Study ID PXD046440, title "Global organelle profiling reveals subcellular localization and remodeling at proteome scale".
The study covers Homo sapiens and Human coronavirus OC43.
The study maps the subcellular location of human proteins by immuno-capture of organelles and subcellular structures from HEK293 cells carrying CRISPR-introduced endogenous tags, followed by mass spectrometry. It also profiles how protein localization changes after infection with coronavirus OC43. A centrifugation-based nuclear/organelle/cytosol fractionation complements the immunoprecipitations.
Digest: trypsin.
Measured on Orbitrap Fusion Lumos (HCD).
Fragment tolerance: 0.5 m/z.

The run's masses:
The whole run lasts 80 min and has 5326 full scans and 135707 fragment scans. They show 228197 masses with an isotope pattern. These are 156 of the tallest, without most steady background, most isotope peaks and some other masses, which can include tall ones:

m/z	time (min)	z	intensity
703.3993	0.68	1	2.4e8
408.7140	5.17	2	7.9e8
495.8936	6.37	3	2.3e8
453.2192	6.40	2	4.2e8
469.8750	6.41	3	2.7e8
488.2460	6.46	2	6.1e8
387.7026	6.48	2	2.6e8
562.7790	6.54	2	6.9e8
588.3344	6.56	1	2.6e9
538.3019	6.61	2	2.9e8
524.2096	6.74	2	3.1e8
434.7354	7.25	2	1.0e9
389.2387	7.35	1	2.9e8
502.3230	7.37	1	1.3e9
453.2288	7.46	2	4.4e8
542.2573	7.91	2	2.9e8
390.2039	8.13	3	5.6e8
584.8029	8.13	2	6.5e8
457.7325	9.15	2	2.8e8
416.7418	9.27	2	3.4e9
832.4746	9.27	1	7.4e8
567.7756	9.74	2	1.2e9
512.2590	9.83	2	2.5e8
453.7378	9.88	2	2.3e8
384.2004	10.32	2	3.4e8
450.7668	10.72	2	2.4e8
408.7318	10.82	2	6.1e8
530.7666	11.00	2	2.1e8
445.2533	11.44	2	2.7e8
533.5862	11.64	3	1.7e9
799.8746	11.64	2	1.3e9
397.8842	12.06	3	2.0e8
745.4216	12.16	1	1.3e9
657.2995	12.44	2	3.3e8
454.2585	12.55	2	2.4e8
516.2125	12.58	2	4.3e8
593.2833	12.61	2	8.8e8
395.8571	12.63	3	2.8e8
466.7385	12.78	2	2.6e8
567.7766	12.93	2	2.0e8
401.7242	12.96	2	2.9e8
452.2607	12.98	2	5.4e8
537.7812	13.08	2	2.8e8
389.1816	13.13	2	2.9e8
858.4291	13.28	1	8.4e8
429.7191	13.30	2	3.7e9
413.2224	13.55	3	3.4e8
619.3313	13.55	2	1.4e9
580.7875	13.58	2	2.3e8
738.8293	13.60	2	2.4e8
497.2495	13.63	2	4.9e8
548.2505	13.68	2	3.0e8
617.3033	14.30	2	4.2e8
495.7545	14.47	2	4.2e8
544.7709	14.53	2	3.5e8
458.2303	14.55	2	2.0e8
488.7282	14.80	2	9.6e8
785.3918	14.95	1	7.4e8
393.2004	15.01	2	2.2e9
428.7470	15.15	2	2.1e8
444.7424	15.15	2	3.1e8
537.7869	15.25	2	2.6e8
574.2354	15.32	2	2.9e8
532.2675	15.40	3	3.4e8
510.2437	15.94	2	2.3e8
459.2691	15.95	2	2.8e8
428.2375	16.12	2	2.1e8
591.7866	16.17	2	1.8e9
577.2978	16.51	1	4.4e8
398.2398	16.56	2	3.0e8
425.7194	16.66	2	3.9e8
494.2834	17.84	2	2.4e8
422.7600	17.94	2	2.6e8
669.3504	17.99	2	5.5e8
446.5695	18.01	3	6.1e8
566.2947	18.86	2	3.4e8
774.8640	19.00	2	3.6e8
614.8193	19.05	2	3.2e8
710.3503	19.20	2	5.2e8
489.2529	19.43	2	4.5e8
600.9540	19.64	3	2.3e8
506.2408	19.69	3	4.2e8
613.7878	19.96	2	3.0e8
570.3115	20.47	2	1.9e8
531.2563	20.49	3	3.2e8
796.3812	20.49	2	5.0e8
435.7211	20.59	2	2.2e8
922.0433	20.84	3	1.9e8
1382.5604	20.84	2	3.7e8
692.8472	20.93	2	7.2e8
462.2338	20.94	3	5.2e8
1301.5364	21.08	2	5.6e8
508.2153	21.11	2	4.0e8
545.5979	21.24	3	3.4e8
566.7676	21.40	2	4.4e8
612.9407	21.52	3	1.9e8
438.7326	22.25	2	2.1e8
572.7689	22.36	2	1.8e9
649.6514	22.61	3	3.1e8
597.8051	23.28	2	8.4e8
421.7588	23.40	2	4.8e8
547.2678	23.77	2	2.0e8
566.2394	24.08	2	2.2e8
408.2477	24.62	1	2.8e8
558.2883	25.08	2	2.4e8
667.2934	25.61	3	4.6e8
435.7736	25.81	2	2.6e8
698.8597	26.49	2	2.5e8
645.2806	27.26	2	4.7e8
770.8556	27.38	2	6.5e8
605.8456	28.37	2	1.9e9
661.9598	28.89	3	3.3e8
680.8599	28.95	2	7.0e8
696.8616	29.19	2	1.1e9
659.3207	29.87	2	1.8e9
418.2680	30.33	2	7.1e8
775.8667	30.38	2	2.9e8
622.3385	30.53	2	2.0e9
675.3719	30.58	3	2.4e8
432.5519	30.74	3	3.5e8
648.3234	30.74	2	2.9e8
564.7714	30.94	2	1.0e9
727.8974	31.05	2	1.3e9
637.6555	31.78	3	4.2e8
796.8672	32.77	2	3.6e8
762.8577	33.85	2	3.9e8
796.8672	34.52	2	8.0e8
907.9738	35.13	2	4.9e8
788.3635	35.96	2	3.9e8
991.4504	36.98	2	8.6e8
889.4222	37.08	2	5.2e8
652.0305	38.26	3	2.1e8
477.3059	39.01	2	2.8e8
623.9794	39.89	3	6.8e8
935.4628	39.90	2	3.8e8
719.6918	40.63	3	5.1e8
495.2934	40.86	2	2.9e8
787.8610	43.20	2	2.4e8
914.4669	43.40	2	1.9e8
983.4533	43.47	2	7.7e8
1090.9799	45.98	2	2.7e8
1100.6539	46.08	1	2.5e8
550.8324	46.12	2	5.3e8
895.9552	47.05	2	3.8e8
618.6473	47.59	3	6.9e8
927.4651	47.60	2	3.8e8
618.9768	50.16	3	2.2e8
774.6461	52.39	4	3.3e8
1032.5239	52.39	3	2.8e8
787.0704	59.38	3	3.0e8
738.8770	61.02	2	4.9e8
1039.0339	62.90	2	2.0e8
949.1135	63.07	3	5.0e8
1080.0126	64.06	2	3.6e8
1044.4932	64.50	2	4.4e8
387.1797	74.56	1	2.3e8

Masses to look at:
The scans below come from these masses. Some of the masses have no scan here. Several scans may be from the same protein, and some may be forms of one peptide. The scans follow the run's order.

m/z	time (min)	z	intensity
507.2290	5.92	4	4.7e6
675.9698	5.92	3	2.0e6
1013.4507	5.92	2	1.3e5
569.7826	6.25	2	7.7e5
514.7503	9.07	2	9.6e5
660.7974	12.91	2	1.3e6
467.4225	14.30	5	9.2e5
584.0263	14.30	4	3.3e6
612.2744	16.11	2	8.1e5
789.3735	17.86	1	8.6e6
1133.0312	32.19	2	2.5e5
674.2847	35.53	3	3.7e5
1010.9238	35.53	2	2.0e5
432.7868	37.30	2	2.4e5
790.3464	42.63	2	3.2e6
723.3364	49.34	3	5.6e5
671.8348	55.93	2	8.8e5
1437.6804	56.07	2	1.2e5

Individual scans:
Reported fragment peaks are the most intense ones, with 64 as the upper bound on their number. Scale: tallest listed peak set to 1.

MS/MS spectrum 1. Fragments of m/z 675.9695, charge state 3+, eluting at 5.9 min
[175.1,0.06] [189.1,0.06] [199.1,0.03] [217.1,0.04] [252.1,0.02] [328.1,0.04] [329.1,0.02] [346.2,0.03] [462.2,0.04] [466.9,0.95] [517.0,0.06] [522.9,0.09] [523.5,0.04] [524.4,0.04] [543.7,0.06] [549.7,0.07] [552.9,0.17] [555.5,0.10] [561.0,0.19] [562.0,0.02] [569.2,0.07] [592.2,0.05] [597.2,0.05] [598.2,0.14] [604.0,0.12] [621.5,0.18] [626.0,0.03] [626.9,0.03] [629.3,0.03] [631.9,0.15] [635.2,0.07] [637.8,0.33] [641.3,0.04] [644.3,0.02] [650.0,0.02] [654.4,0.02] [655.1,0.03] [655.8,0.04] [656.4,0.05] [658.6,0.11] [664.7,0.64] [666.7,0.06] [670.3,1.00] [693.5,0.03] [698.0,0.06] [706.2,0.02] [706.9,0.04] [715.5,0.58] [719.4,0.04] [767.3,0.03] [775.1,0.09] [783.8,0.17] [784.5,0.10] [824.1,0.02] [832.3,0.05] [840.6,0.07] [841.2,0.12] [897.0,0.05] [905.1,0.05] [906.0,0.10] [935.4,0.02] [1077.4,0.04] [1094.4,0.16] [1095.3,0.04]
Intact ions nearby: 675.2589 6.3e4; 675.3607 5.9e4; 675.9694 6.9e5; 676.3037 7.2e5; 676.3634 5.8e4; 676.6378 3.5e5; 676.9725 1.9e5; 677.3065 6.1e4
Labelled peaks:
175.1  y1
189.1  a2
199.1  b2-H2O
217.1  b2
328.1  b3-H2O
462.2  y4
466.9  y8++
552.9  y10++
561.0  y15+++
597.2  b5
598.2  y16-H2O+++
604.0  y16+++
621.5  y11++
637.8  y17+++
654.4  b12++
664.7  y12++
670.3  precursor-H2O+++
715.5  y13++
719.4  y6
767.3  b7-H2O
775.1  y14-H2O++
783.8  y14++
841.2  y15++
1094.4  b10
1095.3  b10 13C
Plausible peptides:
1. DTENHTSHGDGRQEVTSR (confidence 99%)
From: MAP/microtubule affinity-regulating kinase 3 (MARK3, P27448)

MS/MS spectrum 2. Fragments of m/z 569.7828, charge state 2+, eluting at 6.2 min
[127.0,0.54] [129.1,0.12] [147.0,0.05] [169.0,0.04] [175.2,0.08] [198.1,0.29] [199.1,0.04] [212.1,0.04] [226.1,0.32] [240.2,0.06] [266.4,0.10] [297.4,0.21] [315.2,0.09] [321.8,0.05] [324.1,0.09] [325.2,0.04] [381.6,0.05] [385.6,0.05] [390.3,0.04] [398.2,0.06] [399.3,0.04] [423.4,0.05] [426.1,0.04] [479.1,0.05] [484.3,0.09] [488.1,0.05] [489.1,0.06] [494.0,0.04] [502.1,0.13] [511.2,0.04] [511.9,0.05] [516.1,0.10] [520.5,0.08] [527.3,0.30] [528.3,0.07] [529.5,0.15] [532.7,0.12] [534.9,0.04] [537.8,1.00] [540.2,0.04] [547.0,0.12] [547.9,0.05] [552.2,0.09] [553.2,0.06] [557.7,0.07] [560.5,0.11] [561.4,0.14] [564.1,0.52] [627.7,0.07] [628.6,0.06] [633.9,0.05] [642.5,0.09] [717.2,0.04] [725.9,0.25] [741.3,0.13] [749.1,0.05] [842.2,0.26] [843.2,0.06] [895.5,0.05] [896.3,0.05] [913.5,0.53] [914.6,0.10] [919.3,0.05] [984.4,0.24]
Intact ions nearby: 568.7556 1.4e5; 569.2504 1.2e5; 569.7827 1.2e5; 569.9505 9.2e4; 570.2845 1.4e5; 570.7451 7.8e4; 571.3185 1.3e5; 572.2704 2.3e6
Labelled peaks:
127.0  a1
175.2  y1
198.1  a2
226.1  b2
297.4  b3
321.8  y5++
390.3  y3
398.2  b4
527.3  y4
528.3  y4 13C
642.5  y5
741.3  y6
842.2  y7
843.2  y7 13C
895.5  y8-H2O
913.5  y8
914.6  y8 13C
984.4  y9
Plausible peptides:
1. [+57.0215]-PAATVDHSQR (confidence 85%)
2. something unlisted (confidence 15%)
From: CCR4-NOT transcription complex subunit 7 (CNOT7, Q9UIV1)

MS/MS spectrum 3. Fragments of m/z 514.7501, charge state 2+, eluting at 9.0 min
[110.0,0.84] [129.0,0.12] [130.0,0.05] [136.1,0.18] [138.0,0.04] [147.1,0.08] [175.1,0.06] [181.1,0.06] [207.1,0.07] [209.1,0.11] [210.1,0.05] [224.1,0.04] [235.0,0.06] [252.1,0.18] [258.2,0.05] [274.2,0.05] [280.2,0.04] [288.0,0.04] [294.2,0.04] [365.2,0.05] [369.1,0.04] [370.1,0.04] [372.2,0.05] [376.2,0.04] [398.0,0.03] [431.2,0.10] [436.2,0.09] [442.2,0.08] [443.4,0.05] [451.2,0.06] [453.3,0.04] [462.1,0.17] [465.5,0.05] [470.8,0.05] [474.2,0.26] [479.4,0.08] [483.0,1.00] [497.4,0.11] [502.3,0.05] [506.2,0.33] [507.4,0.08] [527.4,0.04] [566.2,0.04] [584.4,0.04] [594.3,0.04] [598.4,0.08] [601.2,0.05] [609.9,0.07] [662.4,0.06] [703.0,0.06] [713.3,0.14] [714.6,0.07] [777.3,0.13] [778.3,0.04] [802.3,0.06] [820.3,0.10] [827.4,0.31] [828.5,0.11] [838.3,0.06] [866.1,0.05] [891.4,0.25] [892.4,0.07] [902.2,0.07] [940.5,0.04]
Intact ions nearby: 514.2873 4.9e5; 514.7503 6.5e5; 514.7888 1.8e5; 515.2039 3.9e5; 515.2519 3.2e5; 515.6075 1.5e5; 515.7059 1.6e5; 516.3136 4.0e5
Labelled peaks:
175.1  y1
224.1  a2
235.0  b2-NH3
252.1  b2
288.0  y2
594.3  b5
662.4  y5
713.3  a6
777.3  y6
778.3  y6 13C
891.4  y7
892.4  y7 13C
Plausible peptides:
1. HNDNIM[+15.9949]LR (confidence 99%)
From: Phosphatidylinositol 4-phosphate 3-kinase C2 domain-containing subunit alpha (PIK3C2A, O00443)

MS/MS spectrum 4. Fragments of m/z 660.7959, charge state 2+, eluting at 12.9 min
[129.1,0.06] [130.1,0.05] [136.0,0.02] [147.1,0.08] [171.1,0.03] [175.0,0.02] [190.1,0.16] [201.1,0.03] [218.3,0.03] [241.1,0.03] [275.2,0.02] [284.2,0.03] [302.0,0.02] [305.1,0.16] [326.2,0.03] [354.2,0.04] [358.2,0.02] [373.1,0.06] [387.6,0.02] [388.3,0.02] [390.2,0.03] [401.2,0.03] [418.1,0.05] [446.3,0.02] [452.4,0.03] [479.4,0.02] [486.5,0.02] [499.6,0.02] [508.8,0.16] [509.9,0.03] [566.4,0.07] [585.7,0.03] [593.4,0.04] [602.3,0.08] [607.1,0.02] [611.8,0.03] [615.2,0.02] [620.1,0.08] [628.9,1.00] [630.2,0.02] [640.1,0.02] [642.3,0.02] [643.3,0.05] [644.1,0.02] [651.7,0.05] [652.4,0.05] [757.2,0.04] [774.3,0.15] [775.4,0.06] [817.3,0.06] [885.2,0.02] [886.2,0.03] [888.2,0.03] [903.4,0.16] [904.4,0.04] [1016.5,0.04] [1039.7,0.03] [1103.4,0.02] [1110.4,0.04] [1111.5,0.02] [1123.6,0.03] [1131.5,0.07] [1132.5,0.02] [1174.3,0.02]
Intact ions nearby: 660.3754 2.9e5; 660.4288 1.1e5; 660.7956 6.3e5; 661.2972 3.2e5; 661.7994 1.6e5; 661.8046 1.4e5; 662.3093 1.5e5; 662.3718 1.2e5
Labelled peaks:
129.1  y1-H2O
147.1  y1
190.1  b1
201.1  y2-NH3
275.2  y3
305.1  b2
390.2  a3
418.1  b3
446.3  y5
508.8  y10++
602.3  y6
651.7  precursor-H2O++
774.3  y8
775.4  y8 13C
903.4  y9
904.4  y9 13C
1016.5  y10
1103.4  b10
1131.5  y11
1132.5  y11 13C
1174.3  b11
Plausible peptides:
1. [+42.0106]-M[+15.9949]DLEGDRNGGAK (confidence 99%)
From: ATP-dependent translocase ABCB1 (ABCB1, P08183)

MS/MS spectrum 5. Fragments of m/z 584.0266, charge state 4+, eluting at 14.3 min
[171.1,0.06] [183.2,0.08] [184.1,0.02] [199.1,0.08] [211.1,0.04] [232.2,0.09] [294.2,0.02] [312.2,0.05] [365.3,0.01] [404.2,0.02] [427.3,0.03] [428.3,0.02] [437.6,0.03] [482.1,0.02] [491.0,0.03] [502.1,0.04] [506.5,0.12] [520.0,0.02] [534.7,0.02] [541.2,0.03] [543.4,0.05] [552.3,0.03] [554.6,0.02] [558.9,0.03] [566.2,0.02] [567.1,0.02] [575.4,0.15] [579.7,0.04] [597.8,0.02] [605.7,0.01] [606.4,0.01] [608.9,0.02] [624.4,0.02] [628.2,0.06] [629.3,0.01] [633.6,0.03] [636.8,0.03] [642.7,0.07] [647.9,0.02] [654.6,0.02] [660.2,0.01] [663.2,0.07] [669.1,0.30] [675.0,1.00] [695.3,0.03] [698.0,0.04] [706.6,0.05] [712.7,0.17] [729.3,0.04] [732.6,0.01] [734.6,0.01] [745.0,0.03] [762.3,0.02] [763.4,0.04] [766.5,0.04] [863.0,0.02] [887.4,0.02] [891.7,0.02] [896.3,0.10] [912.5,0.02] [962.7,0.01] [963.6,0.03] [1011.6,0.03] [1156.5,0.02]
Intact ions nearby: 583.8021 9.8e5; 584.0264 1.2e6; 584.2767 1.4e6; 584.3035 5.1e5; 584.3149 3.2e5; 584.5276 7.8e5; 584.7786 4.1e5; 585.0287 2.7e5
Labelled peaks:
171.1  a2
199.1  b2
232.2  y2
312.2  b3
541.2  y5
628.2  y6
629.3  y6 13C
675.0  y18+++
712.7  y19+++
729.3  y7
863.0  y15++
1011.6  y18++
Plausible peptides:
1. TPLPTVNERDTENHTSHGDGR (confidence 99%)
From: MAP/microtubule affinity-regulating kinase 3 (MARK3, P27448)

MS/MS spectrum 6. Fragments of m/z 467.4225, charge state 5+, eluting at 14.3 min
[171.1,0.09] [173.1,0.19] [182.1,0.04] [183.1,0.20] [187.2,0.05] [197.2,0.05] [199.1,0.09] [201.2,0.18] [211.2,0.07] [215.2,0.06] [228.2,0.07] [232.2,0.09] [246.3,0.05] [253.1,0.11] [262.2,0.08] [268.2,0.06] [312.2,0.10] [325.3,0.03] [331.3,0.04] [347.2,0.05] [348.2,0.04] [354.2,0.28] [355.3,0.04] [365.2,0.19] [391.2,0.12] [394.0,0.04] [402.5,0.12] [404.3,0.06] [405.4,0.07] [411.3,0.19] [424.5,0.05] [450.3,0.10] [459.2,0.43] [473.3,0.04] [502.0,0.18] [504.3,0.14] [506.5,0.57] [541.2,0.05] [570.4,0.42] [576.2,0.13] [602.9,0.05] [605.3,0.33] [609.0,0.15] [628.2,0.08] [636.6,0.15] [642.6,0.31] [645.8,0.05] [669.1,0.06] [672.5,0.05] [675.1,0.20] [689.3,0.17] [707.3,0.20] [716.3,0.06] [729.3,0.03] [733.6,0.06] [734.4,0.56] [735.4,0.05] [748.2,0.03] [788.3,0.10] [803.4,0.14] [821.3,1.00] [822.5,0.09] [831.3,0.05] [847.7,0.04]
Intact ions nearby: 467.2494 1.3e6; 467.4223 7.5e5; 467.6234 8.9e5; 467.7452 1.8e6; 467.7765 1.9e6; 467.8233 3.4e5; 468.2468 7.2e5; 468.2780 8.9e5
The same neutral mass as scan 5, in a different charge state and at about the same time. Recurring here: that scan's b2, b3, y2, y5, y6 and y7.
Labelled peaks:
171.1  a2
199.1  b2
232.2  y2
312.2  b3
347.2  y3
391.2  b4-H2O
404.3  y4
541.2  y5
609.0  y16+++
628.2  y6
642.6  y17+++
729.3  y7
734.4  b13++
Plausible peptides:
1. TPLPTVNERDTENHTSHGDGR (confidence 99%)
From: MAP/microtubule affinity-regulating kinase 3 (MARK3, P27448)

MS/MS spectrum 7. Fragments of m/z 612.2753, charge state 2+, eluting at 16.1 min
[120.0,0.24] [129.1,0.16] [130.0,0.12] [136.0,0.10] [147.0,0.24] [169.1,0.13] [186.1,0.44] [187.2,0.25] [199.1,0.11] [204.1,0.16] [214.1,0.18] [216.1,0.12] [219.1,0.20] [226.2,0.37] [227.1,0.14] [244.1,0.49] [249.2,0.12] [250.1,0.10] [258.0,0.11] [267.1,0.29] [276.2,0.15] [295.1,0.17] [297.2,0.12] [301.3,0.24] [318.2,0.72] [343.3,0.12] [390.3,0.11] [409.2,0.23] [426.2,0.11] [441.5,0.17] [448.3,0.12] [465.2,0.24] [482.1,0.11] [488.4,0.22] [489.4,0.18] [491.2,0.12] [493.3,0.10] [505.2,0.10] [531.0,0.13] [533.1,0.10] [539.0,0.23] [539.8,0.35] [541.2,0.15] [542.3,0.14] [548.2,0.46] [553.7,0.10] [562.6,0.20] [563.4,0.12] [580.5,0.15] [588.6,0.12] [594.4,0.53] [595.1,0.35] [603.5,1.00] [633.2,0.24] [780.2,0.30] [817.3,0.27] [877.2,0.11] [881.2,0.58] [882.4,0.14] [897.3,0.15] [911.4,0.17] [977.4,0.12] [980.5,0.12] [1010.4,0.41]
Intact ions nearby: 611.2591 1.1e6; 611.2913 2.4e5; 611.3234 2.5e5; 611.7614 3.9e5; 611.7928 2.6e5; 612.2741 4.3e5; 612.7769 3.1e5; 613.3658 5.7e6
Labelled peaks:
129.1  y1-H2O
147.0  y1
216.1  a2
226.2  b2-H2O
244.1  b2
258.0  y2-H2O
276.2  y2
426.2  b4-H2O
548.2  y9++
603.5  precursor-H2O++
633.2  y5
780.2  y6
881.2  y7
882.4  y7 13C
980.5  y8
Plausible peptides:
1. ENVTM[+15.9949]DEIEK (confidence 99%)
From: ATP-dependent translocase ABCB1 (ABCB1, P08183)

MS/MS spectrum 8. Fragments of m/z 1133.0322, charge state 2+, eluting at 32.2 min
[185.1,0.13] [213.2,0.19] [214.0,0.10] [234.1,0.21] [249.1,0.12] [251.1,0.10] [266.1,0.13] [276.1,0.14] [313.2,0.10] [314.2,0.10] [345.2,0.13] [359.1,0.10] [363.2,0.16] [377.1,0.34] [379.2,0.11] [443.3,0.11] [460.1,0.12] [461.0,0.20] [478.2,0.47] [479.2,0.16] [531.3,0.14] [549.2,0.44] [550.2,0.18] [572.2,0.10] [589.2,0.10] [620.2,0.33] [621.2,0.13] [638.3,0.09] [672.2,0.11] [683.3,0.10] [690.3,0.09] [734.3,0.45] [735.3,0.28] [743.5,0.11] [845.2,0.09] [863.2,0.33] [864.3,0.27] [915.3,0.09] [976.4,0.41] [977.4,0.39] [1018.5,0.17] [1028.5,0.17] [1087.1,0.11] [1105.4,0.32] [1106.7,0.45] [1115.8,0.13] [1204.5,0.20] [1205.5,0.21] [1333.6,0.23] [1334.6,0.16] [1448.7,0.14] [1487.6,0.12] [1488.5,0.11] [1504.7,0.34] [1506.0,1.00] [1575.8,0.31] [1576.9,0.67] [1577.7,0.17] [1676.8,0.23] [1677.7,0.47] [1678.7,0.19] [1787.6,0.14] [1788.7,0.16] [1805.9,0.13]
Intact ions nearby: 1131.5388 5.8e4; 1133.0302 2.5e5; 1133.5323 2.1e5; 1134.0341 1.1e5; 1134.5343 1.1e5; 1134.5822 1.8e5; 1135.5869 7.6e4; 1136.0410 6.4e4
Labelled peaks:
185.1  a2
213.2  b2
234.1  y2
314.2  b3
345.2  y3-H2O
363.2  y3
443.3  b4-H2O
460.1  y4-H2O
461.0  b4 or y4-NH3
478.2  y4
479.2  y4 13C
549.2  y5
550.2  y5 13C
572.2  b5-NH3
589.2  b5
620.2  y6
621.2  y6 13C
672.2  b6-H2O
690.3  b6
734.3  y7
735.3  y7 13C
863.2  y8
915.3  b9-NH3
976.4  y9
1105.4  y10
1204.5  y11
1333.6  y12
1334.6  y12 13C
1487.6  y14-NH3
1488.5  y14-NH3 13C
1504.7  y14
1575.8  y15
1676.8  y16
1787.6  y17-NH3 or b17
Plausible peptides:
1. LVTM[+15.9949]QTAGNEVELENAADESK (confidence 99%)
From: ATP-dependent translocase ABCB1 (ABCB1, P08183)

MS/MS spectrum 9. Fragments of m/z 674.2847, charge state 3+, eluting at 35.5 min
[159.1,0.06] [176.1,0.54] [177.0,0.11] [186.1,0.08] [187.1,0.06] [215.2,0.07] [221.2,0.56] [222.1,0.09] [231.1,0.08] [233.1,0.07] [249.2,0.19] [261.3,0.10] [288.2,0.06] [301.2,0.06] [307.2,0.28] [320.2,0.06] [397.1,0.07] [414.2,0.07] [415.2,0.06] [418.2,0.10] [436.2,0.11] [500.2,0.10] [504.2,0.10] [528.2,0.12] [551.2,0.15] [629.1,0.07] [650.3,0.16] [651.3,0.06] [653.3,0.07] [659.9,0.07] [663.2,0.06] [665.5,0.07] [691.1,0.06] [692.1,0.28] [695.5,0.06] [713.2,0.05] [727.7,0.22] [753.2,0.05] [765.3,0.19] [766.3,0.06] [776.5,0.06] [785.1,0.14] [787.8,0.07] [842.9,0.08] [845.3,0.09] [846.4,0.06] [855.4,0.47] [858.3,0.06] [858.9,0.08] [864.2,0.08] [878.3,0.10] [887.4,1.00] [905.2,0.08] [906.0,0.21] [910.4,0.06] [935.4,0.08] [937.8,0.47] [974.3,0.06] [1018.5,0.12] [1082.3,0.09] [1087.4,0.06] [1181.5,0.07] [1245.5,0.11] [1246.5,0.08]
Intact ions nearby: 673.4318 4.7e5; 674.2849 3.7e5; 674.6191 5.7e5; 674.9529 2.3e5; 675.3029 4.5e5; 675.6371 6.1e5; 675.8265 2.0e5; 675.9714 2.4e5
Labelled peaks:
221.2  a2
231.1  b2-H2O
249.2  b2
288.2  b3-H2O
307.2  y2
418.2  y3-H2O
436.2  y3
551.2  y4
650.3  y5
651.3  y5 13C
692.1  y11++
727.7  y12++
765.3  y6
766.3  y6 13C
785.1  y13++
878.3  y15-NH3++ or y15-H2O++
935.4  y8
937.8  b16++ or y16++
1245.5  y10
1246.5  y10 13C
Plausible peptides:
1. FTGFDAHYM[+15.9949]AVDVDEC[+57.0215]K (confidence 99%)
From: Mannan-binding lectin serine protease 1 (MASP1, P48740)

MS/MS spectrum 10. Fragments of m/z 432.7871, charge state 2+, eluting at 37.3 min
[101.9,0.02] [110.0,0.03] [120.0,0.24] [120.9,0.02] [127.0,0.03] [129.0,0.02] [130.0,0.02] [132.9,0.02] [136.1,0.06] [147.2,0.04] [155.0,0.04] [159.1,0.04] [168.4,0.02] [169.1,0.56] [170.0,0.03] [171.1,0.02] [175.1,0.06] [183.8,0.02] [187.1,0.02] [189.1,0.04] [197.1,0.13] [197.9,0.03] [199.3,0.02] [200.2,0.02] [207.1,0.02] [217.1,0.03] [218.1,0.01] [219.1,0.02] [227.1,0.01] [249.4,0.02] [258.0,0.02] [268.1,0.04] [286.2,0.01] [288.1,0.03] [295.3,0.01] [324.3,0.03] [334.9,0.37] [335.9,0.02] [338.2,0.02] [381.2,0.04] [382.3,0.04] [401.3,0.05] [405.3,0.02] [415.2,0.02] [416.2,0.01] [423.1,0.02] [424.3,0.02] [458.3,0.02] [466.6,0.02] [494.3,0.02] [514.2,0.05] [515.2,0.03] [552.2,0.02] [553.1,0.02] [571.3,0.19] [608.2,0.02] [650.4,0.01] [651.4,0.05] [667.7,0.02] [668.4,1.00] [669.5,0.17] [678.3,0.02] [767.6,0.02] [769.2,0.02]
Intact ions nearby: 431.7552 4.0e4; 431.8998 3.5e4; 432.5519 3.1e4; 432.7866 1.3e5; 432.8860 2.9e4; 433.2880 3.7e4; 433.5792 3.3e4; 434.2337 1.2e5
Labelled peaks:
169.1  a2
175.1  y1
197.1  b2
288.1  y2
334.9  y6++
401.3  y3
571.3  y5
651.4  y6-NH3
668.4  y6
669.5  y6 13C
Plausible peptides:
1. PVPGLLLR (confidence 99%)
From: PDZ domain-containing protein 8 (PDZD8, Q8NEN9)

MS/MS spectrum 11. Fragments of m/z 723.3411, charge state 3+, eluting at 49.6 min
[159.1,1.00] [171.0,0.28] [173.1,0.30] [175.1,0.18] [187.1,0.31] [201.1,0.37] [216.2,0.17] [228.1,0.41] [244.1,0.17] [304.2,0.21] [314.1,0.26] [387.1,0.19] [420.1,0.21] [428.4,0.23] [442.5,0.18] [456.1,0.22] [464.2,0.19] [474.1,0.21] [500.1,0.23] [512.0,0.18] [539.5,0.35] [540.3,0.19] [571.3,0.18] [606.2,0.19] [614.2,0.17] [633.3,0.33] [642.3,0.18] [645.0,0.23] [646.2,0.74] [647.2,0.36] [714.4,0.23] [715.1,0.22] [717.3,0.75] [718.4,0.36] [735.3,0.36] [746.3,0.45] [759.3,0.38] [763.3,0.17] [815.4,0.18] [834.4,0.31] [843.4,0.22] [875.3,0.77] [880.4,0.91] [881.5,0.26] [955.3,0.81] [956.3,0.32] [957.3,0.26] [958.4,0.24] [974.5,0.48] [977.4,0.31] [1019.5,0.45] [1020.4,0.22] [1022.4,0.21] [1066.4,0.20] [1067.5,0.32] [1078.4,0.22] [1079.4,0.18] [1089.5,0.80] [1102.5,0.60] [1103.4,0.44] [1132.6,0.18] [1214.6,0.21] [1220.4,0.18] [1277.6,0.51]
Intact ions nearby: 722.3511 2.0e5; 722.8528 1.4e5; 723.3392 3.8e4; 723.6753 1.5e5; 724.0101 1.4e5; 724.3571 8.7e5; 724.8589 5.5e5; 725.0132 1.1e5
Labelled peaks:
159.1  imm. W
228.1  a2
420.1  y3
500.1  b4
645.0  b11++
646.2  y5
647.2  y5 13C
717.3  y6
718.4  y6 13C
759.3  b7
875.3  b15++
880.4  y7
881.5  y7 13C
955.3  b16++ or b9
1066.4  y8
1102.5  b10
1103.4  b10 13C
Plausible peptides:
1. VREDGDSPVFWYAPEC[+57.0215]LK (confidence 99%)
From: Non-receptor tyrosine-protein kinase TYK2 (TYK2, P29597)

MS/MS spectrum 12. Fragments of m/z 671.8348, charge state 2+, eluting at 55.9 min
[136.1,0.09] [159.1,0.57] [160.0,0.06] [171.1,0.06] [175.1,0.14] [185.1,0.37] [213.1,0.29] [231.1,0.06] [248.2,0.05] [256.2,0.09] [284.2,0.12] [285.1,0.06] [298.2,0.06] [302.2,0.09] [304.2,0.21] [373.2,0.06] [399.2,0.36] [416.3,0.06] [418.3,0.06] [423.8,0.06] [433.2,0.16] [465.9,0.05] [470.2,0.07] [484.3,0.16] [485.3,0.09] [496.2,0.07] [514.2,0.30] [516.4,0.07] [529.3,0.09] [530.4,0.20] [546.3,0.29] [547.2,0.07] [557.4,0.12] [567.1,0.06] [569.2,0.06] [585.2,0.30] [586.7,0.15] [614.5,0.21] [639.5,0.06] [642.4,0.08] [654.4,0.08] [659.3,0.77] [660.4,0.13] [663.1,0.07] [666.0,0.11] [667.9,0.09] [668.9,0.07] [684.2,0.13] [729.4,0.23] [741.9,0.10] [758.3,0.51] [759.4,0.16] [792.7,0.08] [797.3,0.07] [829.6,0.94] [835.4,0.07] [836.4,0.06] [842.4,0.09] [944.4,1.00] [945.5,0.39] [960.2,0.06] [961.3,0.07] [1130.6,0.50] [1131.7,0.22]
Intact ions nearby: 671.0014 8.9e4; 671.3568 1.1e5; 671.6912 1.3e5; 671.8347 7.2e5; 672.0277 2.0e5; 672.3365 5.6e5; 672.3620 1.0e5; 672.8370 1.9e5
Labelled peaks:
159.1  imm. W
175.1  y1
185.1  a2
213.1  b2
304.2  y2
399.2  b3
416.3  y3-NH3
433.2  y3
496.2  b4-H2O
514.2  b4
529.3  y4-NH3
546.3  y4
547.2  y4 13C
585.2  b5
614.5  y10++
642.4  y5-NH3
659.3  y5
660.4  y5 13C
684.2  b6
758.3  y6
759.4  y6 13C
797.3  b7
829.6  y7
944.4  y8
945.5  y8 13C
1130.6  y9
1131.7  y9 13C
Plausible peptides:
1. DPWDAVLLEER (confidence 99%)
From: Phosphatidylinositol 4-phosphate 3-kinase C2 domain-containing subunit alpha (PIK3C2A, O00443)

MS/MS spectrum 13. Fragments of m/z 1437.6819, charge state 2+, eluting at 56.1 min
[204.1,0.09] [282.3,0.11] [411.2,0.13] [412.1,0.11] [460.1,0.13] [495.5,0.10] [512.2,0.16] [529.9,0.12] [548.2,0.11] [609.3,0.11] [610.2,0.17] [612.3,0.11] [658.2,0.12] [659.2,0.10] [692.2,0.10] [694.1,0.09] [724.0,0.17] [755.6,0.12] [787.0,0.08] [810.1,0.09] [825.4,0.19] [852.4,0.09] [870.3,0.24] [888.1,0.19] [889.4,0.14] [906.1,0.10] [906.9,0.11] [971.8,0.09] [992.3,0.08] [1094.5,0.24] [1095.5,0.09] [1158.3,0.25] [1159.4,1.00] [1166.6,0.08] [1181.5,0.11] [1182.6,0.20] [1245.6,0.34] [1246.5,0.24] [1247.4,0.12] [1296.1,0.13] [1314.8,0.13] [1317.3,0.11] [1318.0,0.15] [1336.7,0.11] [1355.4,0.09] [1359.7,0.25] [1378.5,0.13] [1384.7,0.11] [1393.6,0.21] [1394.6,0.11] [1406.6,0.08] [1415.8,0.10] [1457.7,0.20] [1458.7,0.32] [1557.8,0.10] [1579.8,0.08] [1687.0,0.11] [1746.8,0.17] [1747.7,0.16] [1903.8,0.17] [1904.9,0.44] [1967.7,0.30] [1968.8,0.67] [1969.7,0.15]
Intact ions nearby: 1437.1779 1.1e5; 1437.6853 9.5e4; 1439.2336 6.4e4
Labelled peaks:
548.2  b5
889.4  b8-NH3
906.1  b8
1158.3  y10
1245.6  y11
1246.5  y11 13C
1317.3  b12
1457.7  y13
1967.7  y18
Plausible peptides:
1. ETTDTEQTPGQEVVLSPGSFM[+15.9949]SITFR as its M+1 isotope (confidence 55%)
2. something unlisted (confidence 45%)
From: Mannan-binding lectin serine protease 1 (MASP1, P48740), if the peptide is right

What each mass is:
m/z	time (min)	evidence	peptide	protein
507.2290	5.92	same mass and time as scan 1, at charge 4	DTENHTSHGDGRQEVTSR	MARK3
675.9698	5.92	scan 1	DTENHTSHGDGRQEVTSR	MARK3
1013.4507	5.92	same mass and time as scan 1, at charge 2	DTENHTSHGDGRQEVTSR	MARK3
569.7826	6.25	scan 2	[+57.0215]-PAATVDHSQR	CNOT7
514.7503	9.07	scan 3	HNDNIM[+15.9949]LR	PIK3C2A
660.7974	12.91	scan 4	[+42.0106]-M[+15.9949]DLEGDRNGGAK	ABCB1
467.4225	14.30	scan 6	TPLPTVNERDTENHTSHGDGR	MARK3
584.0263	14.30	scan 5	TPLPTVNERDTENHTSHGDGR	MARK3
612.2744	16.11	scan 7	ENVTM[+15.9949]DEIEK	ABCB1
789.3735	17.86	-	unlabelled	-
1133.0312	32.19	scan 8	LVTM[+15.9949]QTAGNEVELENAADESK	ABCB1
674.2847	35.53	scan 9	FTGFDAHYM[+15.9949]AVDVDEC[+57.0215]K	MASP1
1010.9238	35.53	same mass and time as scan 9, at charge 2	FTGFDAHYM[+15.9949]AVDVDEC[+57.0215]K	MASP1
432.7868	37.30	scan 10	PVPGLLLR	PDZD8
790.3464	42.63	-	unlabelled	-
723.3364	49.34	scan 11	VREDGDSPVFWYAPEC[+57.0215]LK	TYK2
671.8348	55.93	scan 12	DPWDAVLLEER	PIK3C2A
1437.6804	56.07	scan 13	ETTDTEQTPGQEVVLSPGSFM[+15.9949]SITFR as its M+1 isotope (uncertain)	MASP1, if the peptide is right

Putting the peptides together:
- Scans 1, 5 and 6: 2 peptides of MAP/microtubule affinity-regulating kinase 3 (MARK3, P27448). These scans cover residues 5-31 of its 753 residues.
- Scans 3 and 12: 2 peptides of Phosphatidylinositol 4-phosphate 3-kinase C2 domain-containing subunit alpha (PIK3C2A, O00443). These scans cover residues 302-312 and 1252-1259 of its 1686 residues.
- Scans 4, 7 and 8: 3 peptides of ATP-dependent translocase ABCB1 (ABCB1, P08183). These scans cover residues 1-12, 493-502 and 625-645 of its 1280 residues.